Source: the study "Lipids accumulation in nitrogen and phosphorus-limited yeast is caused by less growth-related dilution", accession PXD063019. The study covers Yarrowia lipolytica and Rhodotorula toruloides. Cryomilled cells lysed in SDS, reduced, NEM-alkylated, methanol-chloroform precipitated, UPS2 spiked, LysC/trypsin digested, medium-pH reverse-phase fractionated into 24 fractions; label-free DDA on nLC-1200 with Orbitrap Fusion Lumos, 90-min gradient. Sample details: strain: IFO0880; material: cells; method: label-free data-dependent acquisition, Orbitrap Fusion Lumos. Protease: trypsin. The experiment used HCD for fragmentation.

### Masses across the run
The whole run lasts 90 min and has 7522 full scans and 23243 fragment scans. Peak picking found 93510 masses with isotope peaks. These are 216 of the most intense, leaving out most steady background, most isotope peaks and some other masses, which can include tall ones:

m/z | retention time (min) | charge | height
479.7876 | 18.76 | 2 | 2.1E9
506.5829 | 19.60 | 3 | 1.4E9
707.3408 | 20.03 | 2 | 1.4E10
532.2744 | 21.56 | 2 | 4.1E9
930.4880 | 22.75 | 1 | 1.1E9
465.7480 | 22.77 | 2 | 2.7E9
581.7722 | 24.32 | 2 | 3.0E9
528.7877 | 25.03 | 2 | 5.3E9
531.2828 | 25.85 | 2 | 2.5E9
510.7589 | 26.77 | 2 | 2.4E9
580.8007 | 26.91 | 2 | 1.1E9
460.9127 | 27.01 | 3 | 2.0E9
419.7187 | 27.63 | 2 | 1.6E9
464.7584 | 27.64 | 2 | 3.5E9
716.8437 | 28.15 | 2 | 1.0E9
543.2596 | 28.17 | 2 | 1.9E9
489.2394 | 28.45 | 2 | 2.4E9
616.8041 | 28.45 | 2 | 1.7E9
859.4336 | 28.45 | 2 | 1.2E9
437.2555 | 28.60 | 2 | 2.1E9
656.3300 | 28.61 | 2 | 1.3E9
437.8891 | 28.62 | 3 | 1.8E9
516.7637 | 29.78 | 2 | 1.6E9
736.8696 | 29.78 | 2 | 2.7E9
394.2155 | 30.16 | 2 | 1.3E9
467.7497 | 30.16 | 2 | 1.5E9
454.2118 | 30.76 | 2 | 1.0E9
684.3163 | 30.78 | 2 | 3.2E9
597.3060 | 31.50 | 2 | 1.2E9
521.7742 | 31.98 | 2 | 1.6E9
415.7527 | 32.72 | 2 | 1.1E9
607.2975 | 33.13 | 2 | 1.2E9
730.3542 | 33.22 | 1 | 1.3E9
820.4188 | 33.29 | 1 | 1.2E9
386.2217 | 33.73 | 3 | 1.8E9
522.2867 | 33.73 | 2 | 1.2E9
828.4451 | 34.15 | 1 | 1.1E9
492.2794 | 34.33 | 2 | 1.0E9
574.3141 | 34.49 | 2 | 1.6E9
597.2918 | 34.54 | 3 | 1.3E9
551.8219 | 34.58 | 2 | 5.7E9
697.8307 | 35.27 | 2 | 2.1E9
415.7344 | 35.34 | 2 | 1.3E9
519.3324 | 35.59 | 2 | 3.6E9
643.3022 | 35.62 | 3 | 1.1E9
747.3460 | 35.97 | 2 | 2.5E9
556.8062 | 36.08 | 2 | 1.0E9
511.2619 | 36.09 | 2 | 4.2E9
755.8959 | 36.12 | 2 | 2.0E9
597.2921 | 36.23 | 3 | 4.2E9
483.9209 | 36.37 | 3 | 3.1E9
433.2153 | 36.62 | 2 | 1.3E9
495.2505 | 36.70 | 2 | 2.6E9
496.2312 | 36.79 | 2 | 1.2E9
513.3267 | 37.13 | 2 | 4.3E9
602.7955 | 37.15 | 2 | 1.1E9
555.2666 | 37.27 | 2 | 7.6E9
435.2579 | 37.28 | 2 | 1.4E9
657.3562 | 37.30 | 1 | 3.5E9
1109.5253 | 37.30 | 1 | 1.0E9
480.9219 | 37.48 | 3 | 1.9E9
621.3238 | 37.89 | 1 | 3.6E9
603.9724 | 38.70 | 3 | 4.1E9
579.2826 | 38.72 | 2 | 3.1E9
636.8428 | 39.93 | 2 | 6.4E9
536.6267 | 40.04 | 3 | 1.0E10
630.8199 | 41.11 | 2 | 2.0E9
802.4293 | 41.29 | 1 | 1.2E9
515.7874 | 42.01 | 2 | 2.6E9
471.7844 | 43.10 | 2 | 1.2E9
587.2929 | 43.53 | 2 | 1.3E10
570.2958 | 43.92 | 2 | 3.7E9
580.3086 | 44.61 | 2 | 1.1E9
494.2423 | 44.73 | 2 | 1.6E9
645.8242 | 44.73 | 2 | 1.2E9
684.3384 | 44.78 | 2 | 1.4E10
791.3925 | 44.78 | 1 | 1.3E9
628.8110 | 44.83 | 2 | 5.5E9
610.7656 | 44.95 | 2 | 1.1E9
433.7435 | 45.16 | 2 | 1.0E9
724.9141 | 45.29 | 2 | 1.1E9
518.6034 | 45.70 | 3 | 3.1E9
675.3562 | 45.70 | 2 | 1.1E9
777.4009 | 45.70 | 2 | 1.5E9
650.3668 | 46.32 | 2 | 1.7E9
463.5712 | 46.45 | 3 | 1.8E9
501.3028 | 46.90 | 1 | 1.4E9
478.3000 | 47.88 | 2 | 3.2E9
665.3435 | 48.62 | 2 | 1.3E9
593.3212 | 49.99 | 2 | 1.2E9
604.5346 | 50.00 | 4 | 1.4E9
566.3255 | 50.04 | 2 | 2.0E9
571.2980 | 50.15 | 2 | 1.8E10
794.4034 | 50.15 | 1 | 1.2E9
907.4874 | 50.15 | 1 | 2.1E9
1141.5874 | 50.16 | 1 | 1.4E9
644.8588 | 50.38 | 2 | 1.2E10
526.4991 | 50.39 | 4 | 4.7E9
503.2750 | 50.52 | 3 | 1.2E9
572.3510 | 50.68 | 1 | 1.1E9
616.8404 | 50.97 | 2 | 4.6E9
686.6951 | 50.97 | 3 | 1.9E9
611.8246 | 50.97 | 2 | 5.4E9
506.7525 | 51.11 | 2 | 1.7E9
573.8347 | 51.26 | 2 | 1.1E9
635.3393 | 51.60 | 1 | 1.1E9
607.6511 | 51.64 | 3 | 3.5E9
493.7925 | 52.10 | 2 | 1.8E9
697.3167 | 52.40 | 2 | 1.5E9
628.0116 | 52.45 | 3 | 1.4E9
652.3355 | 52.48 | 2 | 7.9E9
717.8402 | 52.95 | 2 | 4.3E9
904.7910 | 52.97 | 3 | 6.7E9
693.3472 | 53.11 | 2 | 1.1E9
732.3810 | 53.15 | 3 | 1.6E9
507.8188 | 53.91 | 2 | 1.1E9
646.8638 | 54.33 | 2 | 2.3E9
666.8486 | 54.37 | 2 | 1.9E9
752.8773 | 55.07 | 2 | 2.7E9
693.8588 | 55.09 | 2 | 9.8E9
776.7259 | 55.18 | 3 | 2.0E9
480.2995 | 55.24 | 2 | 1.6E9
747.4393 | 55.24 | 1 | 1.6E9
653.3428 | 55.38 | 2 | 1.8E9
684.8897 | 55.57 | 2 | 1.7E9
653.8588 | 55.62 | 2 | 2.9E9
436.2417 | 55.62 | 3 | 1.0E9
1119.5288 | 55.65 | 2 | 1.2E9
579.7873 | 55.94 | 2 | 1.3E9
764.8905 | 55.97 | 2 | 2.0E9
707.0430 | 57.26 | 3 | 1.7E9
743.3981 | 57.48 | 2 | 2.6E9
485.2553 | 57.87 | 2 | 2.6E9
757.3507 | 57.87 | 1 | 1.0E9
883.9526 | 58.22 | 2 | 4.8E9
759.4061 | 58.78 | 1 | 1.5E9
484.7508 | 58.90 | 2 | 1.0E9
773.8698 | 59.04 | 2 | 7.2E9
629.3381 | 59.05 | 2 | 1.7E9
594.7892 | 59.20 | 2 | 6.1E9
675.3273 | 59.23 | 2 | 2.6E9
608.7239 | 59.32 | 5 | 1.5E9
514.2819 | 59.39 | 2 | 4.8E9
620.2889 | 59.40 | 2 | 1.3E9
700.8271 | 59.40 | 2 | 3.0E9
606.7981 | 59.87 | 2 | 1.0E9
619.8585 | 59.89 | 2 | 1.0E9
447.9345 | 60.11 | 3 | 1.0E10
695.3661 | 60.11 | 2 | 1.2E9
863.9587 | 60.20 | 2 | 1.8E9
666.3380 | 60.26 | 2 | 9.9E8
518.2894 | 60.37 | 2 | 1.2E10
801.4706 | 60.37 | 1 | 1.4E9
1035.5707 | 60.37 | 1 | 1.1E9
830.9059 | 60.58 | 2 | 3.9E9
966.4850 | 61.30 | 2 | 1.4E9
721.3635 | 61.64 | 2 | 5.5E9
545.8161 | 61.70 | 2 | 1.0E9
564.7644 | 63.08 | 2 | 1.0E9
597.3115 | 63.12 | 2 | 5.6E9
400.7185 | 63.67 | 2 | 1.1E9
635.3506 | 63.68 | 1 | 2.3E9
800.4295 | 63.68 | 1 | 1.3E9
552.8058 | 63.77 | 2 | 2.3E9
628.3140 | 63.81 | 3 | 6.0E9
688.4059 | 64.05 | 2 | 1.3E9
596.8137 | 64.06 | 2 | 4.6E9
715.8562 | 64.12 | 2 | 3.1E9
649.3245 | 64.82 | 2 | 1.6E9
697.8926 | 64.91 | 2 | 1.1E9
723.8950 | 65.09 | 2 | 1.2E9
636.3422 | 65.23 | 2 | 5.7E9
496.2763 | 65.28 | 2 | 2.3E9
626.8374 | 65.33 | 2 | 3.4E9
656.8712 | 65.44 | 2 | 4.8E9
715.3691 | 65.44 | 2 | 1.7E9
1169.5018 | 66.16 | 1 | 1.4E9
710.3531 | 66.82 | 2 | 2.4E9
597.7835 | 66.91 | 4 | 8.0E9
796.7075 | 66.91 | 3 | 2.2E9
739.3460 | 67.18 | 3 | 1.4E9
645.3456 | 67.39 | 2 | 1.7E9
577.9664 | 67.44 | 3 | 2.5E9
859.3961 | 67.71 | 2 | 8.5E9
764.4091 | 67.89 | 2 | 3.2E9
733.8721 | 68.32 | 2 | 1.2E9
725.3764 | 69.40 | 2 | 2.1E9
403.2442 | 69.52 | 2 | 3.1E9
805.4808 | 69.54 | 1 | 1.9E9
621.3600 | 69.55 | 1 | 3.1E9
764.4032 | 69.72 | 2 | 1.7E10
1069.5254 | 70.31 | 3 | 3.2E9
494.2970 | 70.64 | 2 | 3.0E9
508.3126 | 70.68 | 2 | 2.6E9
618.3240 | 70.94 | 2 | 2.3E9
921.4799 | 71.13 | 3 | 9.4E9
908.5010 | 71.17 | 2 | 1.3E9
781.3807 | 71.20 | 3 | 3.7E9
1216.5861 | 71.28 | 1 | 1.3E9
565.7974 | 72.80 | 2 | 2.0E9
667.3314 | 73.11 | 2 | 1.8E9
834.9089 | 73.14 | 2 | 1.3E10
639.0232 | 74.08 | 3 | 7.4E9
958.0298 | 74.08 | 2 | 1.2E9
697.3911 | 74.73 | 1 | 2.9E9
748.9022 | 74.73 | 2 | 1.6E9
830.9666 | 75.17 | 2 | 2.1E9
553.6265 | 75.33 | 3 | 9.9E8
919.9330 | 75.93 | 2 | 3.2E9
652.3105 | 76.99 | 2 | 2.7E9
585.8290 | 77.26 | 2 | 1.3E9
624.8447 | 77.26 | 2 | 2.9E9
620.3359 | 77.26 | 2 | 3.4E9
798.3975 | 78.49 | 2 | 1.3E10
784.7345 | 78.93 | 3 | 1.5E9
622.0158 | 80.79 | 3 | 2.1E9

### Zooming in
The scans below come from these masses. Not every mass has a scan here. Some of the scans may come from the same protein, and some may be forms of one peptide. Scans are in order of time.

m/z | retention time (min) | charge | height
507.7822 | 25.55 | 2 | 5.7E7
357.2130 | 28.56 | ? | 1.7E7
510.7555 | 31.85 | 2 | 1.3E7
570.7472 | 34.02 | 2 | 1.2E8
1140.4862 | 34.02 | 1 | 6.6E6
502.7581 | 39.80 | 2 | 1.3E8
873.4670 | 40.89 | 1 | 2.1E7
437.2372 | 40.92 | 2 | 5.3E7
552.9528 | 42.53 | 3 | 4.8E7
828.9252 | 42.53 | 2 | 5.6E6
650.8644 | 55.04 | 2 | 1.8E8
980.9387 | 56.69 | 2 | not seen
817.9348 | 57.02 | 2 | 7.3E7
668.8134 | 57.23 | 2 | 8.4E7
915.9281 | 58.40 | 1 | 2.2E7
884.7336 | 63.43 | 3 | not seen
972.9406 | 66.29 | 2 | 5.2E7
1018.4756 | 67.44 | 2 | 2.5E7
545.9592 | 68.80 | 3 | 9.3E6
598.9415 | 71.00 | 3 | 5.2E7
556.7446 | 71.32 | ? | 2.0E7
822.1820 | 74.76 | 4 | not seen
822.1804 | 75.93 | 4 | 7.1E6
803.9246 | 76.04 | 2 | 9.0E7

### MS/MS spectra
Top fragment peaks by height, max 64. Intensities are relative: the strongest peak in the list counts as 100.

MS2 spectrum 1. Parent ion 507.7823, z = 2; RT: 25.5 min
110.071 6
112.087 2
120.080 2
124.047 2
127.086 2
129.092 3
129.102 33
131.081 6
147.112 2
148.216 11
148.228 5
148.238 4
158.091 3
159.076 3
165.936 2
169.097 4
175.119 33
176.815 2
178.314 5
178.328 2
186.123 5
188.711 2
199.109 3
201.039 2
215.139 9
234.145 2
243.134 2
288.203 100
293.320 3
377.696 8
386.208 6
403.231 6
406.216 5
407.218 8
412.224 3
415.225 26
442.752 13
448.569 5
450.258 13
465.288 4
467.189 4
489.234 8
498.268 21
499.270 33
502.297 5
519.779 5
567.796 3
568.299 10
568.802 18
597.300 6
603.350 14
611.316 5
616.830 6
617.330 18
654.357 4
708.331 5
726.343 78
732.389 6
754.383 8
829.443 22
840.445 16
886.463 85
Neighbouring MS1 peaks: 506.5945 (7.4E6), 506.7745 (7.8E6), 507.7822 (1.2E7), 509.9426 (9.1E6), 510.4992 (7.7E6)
Matched peaks:
112.087 imm. R-NH3
158.091 y1-NH3+
169.097 b2-NH3+
175.119 y1+
186.123 b2+
386.208 y3-NH3+
403.231 y3+
406.216 y7-H2O++
412.224 b4+
415.225 y7++
499.270 precursor-NH3++
502.297 y4+
603.350 y5+
732.389 y6+
829.443 y7+
840.445 b8+
886.463 y8+
First choice: KGPETVLDR
Certainty: 99%

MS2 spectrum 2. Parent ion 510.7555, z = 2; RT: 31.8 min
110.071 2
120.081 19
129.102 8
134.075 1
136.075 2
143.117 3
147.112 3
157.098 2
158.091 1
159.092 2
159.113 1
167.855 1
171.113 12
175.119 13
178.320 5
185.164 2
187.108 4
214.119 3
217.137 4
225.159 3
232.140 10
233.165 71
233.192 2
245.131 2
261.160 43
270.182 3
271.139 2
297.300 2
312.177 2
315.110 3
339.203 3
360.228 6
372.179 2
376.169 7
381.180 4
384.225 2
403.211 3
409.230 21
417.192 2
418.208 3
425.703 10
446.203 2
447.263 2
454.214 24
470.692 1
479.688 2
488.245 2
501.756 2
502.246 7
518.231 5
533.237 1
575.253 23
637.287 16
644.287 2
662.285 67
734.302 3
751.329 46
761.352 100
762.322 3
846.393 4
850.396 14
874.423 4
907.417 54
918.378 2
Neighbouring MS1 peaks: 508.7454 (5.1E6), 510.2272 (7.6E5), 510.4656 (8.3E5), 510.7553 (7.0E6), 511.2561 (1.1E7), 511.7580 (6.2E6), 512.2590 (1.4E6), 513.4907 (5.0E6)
Matched peaks:
110.071 imm. H
143.117 a2+
158.091 y1-NH3+
171.113 b2+
175.119 y1+
270.182 b3+
271.139 GVN internal
312.177 y2+
376.169 y5++
384.225 b4+
409.230 y3+
417.192 y6-NH3++
425.703 y6++
454.214 y7++
502.246 precursor-NH3++
637.287 y4+
734.302 y5-NH3+
751.329 y5+
846.393 b7+
850.396 y6+
907.417 y7+
First choice: IGVNC[+125.0477]PHR
Certainty: 99%

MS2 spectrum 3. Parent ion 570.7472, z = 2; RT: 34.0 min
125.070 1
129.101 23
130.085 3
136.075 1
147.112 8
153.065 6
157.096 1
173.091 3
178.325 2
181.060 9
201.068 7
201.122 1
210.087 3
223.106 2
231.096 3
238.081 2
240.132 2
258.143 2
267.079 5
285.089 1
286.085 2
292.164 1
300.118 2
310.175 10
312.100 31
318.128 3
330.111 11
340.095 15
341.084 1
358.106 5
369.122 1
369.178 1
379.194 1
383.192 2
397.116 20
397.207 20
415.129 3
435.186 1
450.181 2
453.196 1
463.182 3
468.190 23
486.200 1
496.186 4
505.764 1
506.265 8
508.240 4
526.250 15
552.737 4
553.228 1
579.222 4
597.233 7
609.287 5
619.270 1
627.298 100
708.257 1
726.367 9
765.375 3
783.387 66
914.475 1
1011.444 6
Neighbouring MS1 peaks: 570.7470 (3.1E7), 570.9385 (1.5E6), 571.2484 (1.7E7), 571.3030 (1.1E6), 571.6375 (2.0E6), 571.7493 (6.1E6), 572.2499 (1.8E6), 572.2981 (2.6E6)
Matched peaks:
129.101 y1-H2O+
130.085 y1-NH3+
136.075 imm. Y
147.112 y1+
157.096 GV internal
201.122 VT internal
231.096 TE internal
240.132 GVT-H2O internal
258.143 GVT internal
286.085 C[+125.0477]G internal
292.164 y2-H2O+
300.118 TES-H2O internal
310.175 y2+
318.128 TES internal
330.111 a2+
340.095 b2-H2O+
358.106 b2+
379.194 y3-H2O+
383.192 y7-H2O++
397.116 b3-H2O+
397.207 y3+
415.129 b3+
486.200 C[+125.0477]GVT internal
496.186 b4-H2O+
508.240 y4-H2O+
526.250 y4+
597.233 b5-H2O+
609.287 y5-H2O+
627.298 y5+
726.367 y6+
765.375 y7-H2O+
783.387 y7+
1011.444 y8+
First choice: EC[+125.0477]GVTESYK
Certainty: 99%

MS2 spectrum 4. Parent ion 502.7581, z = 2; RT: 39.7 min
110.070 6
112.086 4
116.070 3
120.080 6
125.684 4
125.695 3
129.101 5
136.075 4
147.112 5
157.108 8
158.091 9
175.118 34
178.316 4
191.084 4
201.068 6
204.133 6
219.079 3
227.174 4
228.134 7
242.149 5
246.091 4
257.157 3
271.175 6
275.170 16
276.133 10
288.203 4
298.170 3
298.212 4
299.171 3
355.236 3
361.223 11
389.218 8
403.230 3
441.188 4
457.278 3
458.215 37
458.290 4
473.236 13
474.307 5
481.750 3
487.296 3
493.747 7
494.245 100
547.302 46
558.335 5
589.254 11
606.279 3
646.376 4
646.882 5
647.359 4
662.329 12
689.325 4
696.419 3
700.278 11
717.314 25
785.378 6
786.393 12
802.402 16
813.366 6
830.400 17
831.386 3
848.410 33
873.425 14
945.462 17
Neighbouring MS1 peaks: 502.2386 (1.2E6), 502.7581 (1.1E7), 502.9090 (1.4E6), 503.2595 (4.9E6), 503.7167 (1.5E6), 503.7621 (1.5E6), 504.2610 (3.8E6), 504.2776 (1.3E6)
Matched peaks:
112.086 imm. R-NH3
157.108 y1-H2O+
158.091 y1-NH3+
175.118 y1+
242.149 QI internal
271.175 y2-NH3+
288.203 y2+
441.188 b3-NH3+
458.215 b3+
494.245 precursor-NH3++
547.302 y4+
589.254 b4+
662.329 y5+
717.314 b5+
802.402 a6+
813.366 b6-NH3+
830.400 b6+
831.386 y6-NH3+
848.410 y6+
First choice: RWDMQIR
Certainty: 99%
Apparently also in the isolation window: MSC[+125.0477]AQALR, 2+, precursor 502.74. Ions: b2+ 219.079, y4+ 487.296, y5+ 558.335, y6+ 786.393, y7+ 873.425

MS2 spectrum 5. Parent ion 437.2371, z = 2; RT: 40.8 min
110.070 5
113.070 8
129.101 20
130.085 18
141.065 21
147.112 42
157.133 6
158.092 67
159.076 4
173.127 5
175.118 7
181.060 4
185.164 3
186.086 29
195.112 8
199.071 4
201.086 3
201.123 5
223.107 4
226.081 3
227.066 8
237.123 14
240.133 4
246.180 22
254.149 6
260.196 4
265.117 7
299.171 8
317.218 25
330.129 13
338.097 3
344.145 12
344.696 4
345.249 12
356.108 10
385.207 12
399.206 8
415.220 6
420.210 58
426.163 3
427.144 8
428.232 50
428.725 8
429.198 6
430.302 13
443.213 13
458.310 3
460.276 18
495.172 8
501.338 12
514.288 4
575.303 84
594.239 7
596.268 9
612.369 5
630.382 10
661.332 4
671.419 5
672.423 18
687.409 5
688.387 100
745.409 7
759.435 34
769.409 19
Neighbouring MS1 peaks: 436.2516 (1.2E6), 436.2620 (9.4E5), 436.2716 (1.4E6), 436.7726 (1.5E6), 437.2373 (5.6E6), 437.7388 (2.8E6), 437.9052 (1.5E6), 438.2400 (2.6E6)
Matched peaks:
129.101 y1-H2O+
130.085 y1-NH3+
147.112 y1+
158.092 a2+
186.086 b2+
246.180 y2+
299.171 b3+
330.129 DDV internal
344.145 LDD internal
344.696 y6++
345.249 y3+
428.232 precursor-H2O++
428.725 precursor-NH3++
429.198 DDVV internal
443.213 LDDV internal
460.276 y4+
575.303 y5+
688.387 y6+
First choice: NALDDVVK
Certainty: 99%

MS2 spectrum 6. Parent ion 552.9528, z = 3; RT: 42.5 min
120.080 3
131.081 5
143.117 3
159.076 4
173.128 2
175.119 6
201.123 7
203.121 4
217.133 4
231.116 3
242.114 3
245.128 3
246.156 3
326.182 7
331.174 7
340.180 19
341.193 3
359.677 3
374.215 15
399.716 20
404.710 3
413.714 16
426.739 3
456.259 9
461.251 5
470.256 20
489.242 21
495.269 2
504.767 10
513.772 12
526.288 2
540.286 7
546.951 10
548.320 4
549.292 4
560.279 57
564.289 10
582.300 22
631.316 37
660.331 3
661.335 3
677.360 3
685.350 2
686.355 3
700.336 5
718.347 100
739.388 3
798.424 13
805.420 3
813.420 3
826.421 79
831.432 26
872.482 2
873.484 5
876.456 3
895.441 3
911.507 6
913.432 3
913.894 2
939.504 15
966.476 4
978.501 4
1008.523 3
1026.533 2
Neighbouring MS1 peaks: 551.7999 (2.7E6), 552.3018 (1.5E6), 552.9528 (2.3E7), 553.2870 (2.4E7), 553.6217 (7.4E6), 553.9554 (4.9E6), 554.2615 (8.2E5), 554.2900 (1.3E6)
Matched peaks:
120.080 imm. F
131.081 SA-CO internal
159.076 SA internal
173.128 LS-CO internal
175.119 y1+
201.123 LS internal
217.133 PF-CO internal
242.114 PGS internal
245.128 PF internal
246.156 y2+
331.174 b7-H2O++
340.180 b7++
341.193 b3+
359.677 y7++
374.215 y3+
404.710 b8-H2O++
413.714 b8++
461.251 b9-H2O++
470.256 b9++
489.242 y4+
495.269 b5+
504.767 b10-H2O++
513.772 b10++
540.286 b11-H2O++
546.951 precursor-H2O+++
549.292 b11++
560.279 y5+
564.289 b6-H2O+
582.300 b6+
631.316 y6+
661.335 b7-H2O+
700.336 y7-H2O+
718.347 y7+
798.424 a8+
813.420 y8-H2O+
826.421 b8+
831.432 y8+
911.507 a9+
939.504 b9+
978.501 y9+
1008.523 b10-H2O+
1026.533 b10+
First choice: SPRPGSPFLSAADQAR
Certainty: 99%

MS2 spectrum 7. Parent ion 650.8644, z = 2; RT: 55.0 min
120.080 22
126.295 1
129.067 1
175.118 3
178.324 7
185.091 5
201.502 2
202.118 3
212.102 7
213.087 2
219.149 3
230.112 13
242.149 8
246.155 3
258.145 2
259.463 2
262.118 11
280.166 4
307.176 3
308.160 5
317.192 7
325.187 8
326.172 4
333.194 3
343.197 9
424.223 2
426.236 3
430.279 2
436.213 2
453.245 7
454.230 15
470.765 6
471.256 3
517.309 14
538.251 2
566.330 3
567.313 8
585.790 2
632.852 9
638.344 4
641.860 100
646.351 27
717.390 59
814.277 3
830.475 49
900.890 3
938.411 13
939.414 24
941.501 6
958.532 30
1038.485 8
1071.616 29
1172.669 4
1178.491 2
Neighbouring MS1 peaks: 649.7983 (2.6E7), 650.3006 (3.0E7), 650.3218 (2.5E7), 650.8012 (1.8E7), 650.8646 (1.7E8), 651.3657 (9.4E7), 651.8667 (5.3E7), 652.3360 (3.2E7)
Matched peaks:
175.118 y1+
202.118 a2+
212.102 b2-H2O+
213.087 b2-NH3+
230.112 b2+
242.149 LQ internal
246.155 y2+
317.192 y3+
325.187 b3-H2O+
326.172 b3-NH3+
343.197 b3+
430.279 y4+
453.245 b4-H2O+
454.230 b4-NH3+
470.765 y9-H2O++
471.256 b4+
517.309 y5+
566.330 b5-H2O+
567.313 b5-NH3+
638.344 b6-NH3+
641.860 precursor-H2O++
646.351 y6+
717.390 y7+
830.475 y8+
941.501 y9-NH3+
958.532 y9+
1071.616 y10+
1172.669 y11+
First choice: QTLQLAESIAAR
Certainty: 99%

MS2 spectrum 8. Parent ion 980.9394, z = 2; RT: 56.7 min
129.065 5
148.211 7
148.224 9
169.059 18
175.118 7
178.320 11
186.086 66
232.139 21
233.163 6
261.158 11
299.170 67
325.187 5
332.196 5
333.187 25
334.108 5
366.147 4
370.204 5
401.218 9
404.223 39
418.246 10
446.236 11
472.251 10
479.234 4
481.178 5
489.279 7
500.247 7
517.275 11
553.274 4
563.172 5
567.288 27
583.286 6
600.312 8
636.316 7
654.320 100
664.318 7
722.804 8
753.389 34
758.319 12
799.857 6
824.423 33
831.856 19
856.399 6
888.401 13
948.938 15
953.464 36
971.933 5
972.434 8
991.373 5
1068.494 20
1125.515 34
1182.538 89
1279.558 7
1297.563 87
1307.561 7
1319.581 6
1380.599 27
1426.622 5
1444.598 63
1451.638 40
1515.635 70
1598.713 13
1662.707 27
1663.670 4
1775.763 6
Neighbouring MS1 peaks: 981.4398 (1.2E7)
Matched peaks:
169.059 b2-NH3+
175.118 y1+
186.086 b2+
232.139 y2+
233.163 LF-CO internal
261.158 LF internal
299.170 b3+
332.196 LFA internal
333.187 y3+
334.108 AM[+15.9949]D internal
366.147 FAM[+15.9949] internal
404.223 y4+
418.246 a4+
446.236 b4+
479.234 LFAM[+15.9949] internal
489.279 a5+
500.247 b5-NH3+
517.275 b5+
567.288 y5+
600.312 b6-CH4SO+
636.316 y6-H2O+
654.320 y6+
664.318 b6+
722.804 y14++
753.389 y7+
758.319 y15++
799.857 y16-CH4SO++
824.423 y8+
831.856 y16++
856.399 y17-CH4SO++
888.401 y17++
948.938 precursor-CH4SO++
953.464 y9+
971.933 precursor-H2O++
972.434 precursor-NH3++
991.373 b10-NH3+
1068.494 y10+
1125.515 y11+
1182.538 y12+
1279.558 y13-H2O+
1297.563 y13+
1307.561 b13+
1380.599 y14-CH4SO+
1444.598 y14+
1451.638 y15-CH4SO+
1515.635 y15+
1598.713 y16-CH4SO+
1662.707 y16+
First choice: GQLFAM[+15.9949]DGGDEAVSYATGR
Certainty: 99%

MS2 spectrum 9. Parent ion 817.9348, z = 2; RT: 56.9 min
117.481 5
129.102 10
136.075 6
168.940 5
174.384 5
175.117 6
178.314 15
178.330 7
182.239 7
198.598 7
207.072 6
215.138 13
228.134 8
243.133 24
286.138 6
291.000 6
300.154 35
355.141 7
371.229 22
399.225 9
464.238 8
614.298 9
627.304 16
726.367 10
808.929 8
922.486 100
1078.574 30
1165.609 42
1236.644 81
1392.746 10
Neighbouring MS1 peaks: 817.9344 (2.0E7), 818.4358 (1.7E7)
Matched peaks:
129.102 y1-H2O+
136.075 imm. Y
215.138 a2+
228.134 GVA internal
243.133 b2+
286.138 EGV internal
300.154 b3+
371.229 a4+
399.225 b4+
464.238 y4+
627.304 y5+
726.367 y6+
808.929 precursor-H2O++
922.486 y8+
1078.574 y10+
1165.609 y11+
1236.644 y12+
1392.746 y14+
First choice: LEGVASGVPVVYSTEK
Certainty: 99%

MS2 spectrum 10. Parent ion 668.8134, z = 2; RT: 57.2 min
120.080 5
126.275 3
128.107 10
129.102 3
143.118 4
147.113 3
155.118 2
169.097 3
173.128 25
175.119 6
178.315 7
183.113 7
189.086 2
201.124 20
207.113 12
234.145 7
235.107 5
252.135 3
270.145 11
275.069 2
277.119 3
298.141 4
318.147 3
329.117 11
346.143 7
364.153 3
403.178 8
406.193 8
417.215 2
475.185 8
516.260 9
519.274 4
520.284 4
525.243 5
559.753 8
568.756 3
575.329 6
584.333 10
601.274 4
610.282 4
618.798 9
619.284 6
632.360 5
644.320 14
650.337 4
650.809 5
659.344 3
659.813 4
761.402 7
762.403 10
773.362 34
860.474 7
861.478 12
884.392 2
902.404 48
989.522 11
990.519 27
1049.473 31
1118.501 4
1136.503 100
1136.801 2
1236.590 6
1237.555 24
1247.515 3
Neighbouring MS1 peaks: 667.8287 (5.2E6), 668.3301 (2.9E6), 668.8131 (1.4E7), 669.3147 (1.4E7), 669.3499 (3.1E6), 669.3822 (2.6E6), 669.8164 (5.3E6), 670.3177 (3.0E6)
Matched peaks:
120.080 imm. F
173.128 a2+
175.119 y1+
183.113 b2-H2O+
189.086 TS internal
201.124 b2+
207.113 SF-CO internal
235.107 SF internal
270.145 b3-H2O+
277.119 FE internal
346.143 SFE-H2O internal
364.153 SFE internal
403.178 y2+
417.215 b4-H2O+
516.260 y3+
525.243 y7++
559.753 y8-H2O++
568.756 y8++
610.282 y9-H2O++
619.284 y9++
644.320 y4+
659.813 precursor-H2O++
773.362 y5+
884.392 y6-H2O+
902.404 y6+
1049.473 y7+
1118.501 y8-H2O+
1136.503 y8+
1237.555 y9+
First choice: VTSFEEQLC[+125.0477]R
Certainty: 99%

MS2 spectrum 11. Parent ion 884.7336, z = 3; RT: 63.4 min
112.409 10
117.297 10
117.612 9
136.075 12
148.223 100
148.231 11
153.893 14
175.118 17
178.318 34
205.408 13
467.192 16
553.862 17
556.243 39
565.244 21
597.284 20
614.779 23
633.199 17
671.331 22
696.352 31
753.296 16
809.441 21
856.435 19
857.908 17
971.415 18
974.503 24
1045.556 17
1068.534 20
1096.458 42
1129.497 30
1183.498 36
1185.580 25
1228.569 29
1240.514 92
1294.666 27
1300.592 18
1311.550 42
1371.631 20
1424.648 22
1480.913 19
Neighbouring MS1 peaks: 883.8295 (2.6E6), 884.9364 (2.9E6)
Matched peaks:
136.075 imm. Y
556.243 b11-H2O++
565.244 b11++
614.779 b12++
671.331 b13++
971.415 b9+
1096.458 y9+
1129.497 b11+
1183.498 y10+
1228.569 b12+
1240.514 y11+
1311.550 y12+
1424.648 y13+
First choice: QHFASGEDVTGVLAGSGGYEC[+125.0477]VDTK
Certainty: 90%

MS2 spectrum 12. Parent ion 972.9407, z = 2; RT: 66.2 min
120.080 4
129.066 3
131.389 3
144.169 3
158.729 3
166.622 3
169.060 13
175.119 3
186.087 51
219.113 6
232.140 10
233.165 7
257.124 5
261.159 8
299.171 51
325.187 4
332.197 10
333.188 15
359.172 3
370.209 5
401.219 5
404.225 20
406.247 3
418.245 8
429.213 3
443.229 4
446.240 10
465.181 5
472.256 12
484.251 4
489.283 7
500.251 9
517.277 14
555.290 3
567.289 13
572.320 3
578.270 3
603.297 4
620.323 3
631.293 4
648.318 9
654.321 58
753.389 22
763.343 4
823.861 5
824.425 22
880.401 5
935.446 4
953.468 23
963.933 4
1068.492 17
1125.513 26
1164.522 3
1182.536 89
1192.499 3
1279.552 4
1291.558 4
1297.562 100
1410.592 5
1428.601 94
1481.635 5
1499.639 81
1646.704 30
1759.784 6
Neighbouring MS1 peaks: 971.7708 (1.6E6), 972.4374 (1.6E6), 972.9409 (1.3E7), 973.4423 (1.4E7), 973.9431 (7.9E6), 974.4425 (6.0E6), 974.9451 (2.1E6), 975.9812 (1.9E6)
Relative to scan 8, this peptide measures about 16.00 Da lighter. The peaks in common include scan 8's y6+, y7+, y8+, y9+, y10+, y11+, y12+ and y13+. Moved by the same mass: scan 8's b6+ to 648.318, b13+ to 1291.558, y14+ to 1428.601, y15+ to 1499.639, y16+ to 1646.704.
Matched peaks:
120.080 imm. F
169.060 b2-NH3+
175.119 y1+
186.087 b2+
219.113 FA internal
232.140 y2+
233.165 LF-CO internal
261.159 LF internal
299.171 b3+
332.197 LFA internal
333.188 y3+
404.225 y4+
418.245 a4+
429.213 b4-NH3+
446.240 b4+
465.181 FAMD internal
489.283 a5+
500.251 b5-NH3+
517.277 b5+
567.289 y5+
620.323 a6+
631.293 b6-NH3+
648.318 b6+
654.321 y6+
753.389 y7+
763.343 b7+
823.861 y16++
824.425 y8+
880.401 y17++
953.468 y9+
963.933 precursor-H2O++
1068.492 y10+
1125.513 y11+
1164.522 y12-H2O+
1182.536 y12+
1192.499 b12+
1279.552 y13-H2O+
1291.558 b13+
1297.562 y13+
1410.592 y14-H2O+
1428.601 y14+
1481.635 y15-H2O+
1499.639 y15+
1646.704 y16+
1759.784 y17+
First choice: GQLFAMDGGDEAVSYATGR
Certainty: 99%

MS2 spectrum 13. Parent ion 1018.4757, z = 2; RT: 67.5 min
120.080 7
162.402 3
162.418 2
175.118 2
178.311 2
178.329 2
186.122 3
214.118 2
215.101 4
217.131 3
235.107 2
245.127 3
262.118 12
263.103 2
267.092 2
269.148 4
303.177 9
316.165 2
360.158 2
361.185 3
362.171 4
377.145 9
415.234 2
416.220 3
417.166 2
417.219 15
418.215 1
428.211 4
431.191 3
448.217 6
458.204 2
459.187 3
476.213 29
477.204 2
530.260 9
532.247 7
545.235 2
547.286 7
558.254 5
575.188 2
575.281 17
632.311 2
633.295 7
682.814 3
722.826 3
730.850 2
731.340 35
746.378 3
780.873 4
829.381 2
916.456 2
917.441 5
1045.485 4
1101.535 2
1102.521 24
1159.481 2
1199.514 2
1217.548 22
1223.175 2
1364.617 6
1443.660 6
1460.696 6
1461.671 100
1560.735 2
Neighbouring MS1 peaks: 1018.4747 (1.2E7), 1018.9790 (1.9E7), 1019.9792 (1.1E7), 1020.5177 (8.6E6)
Matched peaks: -
First choice: unknown

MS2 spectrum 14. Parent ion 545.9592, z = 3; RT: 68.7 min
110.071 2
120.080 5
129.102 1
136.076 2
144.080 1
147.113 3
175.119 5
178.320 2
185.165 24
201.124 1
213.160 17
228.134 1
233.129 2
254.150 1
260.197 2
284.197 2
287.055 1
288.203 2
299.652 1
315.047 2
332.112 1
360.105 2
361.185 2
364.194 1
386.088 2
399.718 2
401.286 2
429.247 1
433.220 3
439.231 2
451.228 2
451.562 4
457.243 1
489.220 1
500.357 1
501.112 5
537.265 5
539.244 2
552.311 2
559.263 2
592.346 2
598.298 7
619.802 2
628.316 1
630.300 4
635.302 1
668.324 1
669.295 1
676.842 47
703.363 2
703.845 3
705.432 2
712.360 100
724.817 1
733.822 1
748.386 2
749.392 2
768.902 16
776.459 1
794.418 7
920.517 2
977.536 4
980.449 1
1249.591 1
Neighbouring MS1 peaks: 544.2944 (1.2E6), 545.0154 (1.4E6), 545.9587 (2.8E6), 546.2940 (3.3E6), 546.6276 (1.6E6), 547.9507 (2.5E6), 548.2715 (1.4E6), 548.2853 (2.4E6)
Matched peaks: -
First choice: none found

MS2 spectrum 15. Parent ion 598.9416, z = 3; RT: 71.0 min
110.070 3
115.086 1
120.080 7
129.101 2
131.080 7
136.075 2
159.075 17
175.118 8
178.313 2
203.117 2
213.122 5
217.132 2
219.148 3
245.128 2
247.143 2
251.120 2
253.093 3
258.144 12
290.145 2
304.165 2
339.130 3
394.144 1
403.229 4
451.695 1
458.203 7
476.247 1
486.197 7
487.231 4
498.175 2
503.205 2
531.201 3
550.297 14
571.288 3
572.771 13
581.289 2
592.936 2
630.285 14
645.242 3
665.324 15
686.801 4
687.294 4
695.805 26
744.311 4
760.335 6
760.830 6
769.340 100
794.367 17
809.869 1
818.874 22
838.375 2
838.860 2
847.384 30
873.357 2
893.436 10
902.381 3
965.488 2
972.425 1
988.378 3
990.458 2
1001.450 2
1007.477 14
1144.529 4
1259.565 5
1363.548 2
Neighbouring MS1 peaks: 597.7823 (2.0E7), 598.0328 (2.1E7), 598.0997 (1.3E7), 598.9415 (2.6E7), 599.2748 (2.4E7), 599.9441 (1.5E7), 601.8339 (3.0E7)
Matched peaks:
110.070 imm. H
120.080 imm. F
131.080 a2+
159.075 b2+
175.118 y1+
219.148 VF-CO internal
247.143 VF internal
253.093 DH internal
258.144 b3+
290.145 y2+
304.165 GVF internal
394.144 FMD internal
403.229 y3+
451.695 b8++
498.175 MDHN internal
531.201 FMDH internal
550.297 y4+
572.771 y9++
592.936 precursor-H2O+++
630.285 y10++
665.324 y5+
686.801 y11-H2O++
687.294 y11-NH3++
695.805 y11++
760.335 y12-H2O++
760.830 y12-NH3++
769.340 y12++
794.367 y6+
809.869 y13-H2O++
818.874 y13++
838.375 y14-H2O++
847.384 y14++
893.436 y7+
902.381 b8+
990.458 y8-NH3+
1001.450 b9+
1007.477 y8+
1144.529 y9+
1259.565 y10+
First choice: TGVFMDHNVEDFLDR
Certainty: 99%

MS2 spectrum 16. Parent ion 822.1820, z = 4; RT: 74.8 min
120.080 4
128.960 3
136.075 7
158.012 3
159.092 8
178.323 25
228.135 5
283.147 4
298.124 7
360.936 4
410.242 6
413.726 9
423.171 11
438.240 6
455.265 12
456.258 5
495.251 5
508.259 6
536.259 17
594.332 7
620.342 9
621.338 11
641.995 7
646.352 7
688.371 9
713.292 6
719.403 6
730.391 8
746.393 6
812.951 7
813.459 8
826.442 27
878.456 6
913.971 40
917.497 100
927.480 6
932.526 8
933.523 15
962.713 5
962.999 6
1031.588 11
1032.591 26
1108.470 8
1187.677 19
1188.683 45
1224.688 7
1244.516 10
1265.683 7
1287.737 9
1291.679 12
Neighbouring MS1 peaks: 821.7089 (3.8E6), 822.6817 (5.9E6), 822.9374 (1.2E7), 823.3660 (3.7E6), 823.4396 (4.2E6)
Matched peaks:
120.080 imm. F
298.124 a2+
413.726 y7++
423.171 b3+
455.265 LPPF internal
508.259 a4+
536.259 b4+
730.391 y14++
826.442 y7+
878.456 b16++
913.971 b17++
917.497 y27+++
927.480 y8+
1265.683 y12+
First choice: C[+125.0477]PPLPPFESLPRPGAAAPPPVAATPAEPERK
Certainty: 60%
Next best: none of these [40%]

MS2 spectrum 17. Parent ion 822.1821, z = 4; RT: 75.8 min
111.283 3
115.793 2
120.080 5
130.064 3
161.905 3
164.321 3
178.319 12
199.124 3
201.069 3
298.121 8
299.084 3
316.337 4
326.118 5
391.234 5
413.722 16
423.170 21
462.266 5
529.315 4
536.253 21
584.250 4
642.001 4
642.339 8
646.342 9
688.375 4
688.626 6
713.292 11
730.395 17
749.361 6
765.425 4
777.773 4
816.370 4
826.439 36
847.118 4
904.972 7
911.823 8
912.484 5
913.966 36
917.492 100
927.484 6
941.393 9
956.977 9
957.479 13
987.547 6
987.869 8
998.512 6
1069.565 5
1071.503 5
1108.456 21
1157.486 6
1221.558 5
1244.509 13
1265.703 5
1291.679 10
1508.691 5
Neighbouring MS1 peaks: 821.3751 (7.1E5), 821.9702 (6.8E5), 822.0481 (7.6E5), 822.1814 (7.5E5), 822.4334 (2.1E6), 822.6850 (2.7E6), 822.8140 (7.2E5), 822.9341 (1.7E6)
Matched peaks:
120.080 imm. F
201.069 a1+
298.121 a2+
326.118 b2+
391.234 PPPV internal
413.722 y7++
423.170 b3+
529.315 y4+
536.253 b4+
730.395 y14++
826.439 y7+
904.972 b17-H2O++
913.966 b17++
917.492 y27+++
927.484 y8+
987.547 y29+++
998.512 y9+
1069.565 y10+
1265.703 y12+
First choice: C[+125.0477]PPLPPFESLPRPGAAAPPPVAATPAEPERK
Certainty: 90%
Apparently also in the isolation window: HFSTYLEDDISSEDIEDMYR, 3+, precursor 822.35. Ions: y4+ 584.250, y5+ 713.292, b6+ 749.361, b9+ 1108.456, y10+ 1244.509

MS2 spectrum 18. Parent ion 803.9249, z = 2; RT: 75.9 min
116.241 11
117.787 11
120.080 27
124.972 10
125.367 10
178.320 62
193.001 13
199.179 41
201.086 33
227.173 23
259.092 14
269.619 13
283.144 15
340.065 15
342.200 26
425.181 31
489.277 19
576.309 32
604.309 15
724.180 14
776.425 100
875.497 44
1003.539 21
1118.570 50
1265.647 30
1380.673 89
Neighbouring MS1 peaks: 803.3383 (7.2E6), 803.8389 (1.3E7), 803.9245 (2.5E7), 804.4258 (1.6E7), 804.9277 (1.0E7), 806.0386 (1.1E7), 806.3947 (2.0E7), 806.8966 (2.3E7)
Matched peaks:
120.080 imm. F
199.179 a2+
227.173 b2+
342.200 b3+
489.277 b4+
576.309 y5+
604.309 b5+
776.425 y7+
875.497 y8+
1003.539 y9+
1118.570 b10+
1265.647 y11+
1380.673 y12+
First choice: IIDFDQVSLSSLNR
Certainty: 99%

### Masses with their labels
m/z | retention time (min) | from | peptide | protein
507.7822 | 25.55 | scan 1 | KGPETVLDR | PCI domain-containing protein (A0A0K3CJN9)
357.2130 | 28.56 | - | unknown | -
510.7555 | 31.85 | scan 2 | IGVNC[+125.0477]PHR | CCT-beta (A0A2T0AH70)
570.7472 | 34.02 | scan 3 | EC[+125.0477]GVTESYK | CCT-beta (A0A2T0AH70)
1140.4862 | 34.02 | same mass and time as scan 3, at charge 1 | EC[+125.0477]GVTESYK | CCT-beta (A0A2T0AH70)
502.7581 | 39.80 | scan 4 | RWDMQIR | PCI domain-containing protein (A0A0K3CJN9)
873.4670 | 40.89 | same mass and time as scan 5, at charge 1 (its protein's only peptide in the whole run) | NALDDVVK | Signal peptidase complex subunit 2 (A0A0K3CPM6) (rests on one peptide)
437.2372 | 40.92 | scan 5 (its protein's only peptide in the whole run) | NALDDVVK | Signal peptidase complex subunit 2 (A0A0K3CPM6) (rests on one peptide)
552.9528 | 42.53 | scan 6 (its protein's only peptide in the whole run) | SPRPGSPFLSAADQAR | Uncharacterized protein (A0A0K3C8C4) (rests on one peptide)
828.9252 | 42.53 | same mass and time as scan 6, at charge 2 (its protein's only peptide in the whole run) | SPRPGSPFLSAADQAR | Uncharacterized protein (A0A0K3C8C4) (rests on one peptide)
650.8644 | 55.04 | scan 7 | QTLQLAESIAAR | PCI domain-containing protein (A0A0K3CJN9)
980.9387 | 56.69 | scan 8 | GQLFAM[+15.9949]DGGDEAVSYATGR | PCI domain-containing protein (A0A0K3CJN9)
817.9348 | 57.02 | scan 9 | LEGVASGVPVVYSTEK | THIF-type NAD/FAD binding fold domain-containing protein (A0A0K3CBB5)
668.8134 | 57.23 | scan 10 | VTSFEEQLC[+125.0477]R | PCI domain-containing protein (A0A0K3CJN9)
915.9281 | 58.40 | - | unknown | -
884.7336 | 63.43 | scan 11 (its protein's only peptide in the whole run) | QHFASGEDVTGVLAGSGGYEC[+125.0477]VDTK | Proteophosphoglycan 5 (A0A0K3CHR2) (rests on one peptide)
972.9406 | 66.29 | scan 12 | GQLFAMDGGDEAVSYATGR | PCI domain-containing protein (A0A0K3CJN9)
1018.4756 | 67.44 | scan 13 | unknown | -
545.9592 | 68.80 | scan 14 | unknown | -
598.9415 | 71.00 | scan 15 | TGVFMDHNVEDFLDR | BY PROTMAP: gi|472580433|gb|EMS18233.1| chromatin structure-remodeling complex protein Rsc1 [Rhodosporidium toruloides NP11] gi|647395148|emb|CDR36354.1| RHTO0S02e00848g1_1 [Rhodosporidium toruloides] (A0A0K3C7U3)
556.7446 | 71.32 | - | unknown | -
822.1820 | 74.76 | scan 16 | C[+125.0477]PPLPPFESLPRPGAAAPPPVAATPAEPERK (uncertain) | BY PROTMAP: gi|472580433|gb|EMS18233.1| chromatin structure-remodeling complex protein Rsc1 [Rhodosporidium toruloides NP11] gi|647395148|emb|CDR36354.1| RHTO0S02e00848g1_1 [Rhodosporidium toruloides] (A0A0K3C7U3), if the peptide is right
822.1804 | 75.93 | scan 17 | C[+125.0477]PPLPPFESLPRPGAAAPPPVAATPAEPERK | BY PROTMAP: gi|472580433|gb|EMS18233.1| chromatin structure-remodeling complex protein Rsc1 [Rhodosporidium toruloides NP11] gi|647395148|emb|CDR36354.1| RHTO0S02e00848g1_1 [Rhodosporidium toruloides] (A0A0K3C7U3)
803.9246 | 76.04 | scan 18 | IIDFDQVSLSSLNR | THIF-type NAD/FAD binding fold domain-containing protein (A0A0K3CBB5)

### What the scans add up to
- Scans 1, 4, 7, 8, 10 and 12: 5 peptides of PCI domain-containing protein (FGENESH: predicted gene_11.246, A0A0K3CJN9). These scans cover residues 794-812, 1085-1094, 1299-1307 and 1406-1424 of its 1445 residues.
- Scans 2 and 3: 2 peptides of CCT-beta (AAT19DRAFT_8410, A0A2T0AH70). These scans cover residues 218-225 and 484-492 of its 525 residues.
- Scans 9 and 18: 2 peptides of THIF-type NAD/FAD binding fold domain-containing protein (FGENESH: predicted gene_1.292, A0A0K3CBB5). These scans cover residues 165-178 and 293-308 of its 496 residues.
- Scans 15 and 17: 2 peptides of BY PROTMAP: gi|472580433|gb|EMS18233.1| chromatin structure-remodeling complex protein Rsc1 [Rhodosporidium toruloides NP11] gi|647395148|emb|CDR36354.1| RHTO0S02e00848g1_1 [Rhodosporidium toruloides] (FGENESH: predicted gene_1.426, A0A0K3C7U3). These scans cover residues 117-147 and 520-534 of its 783 residues. Scan 16 may belong here too.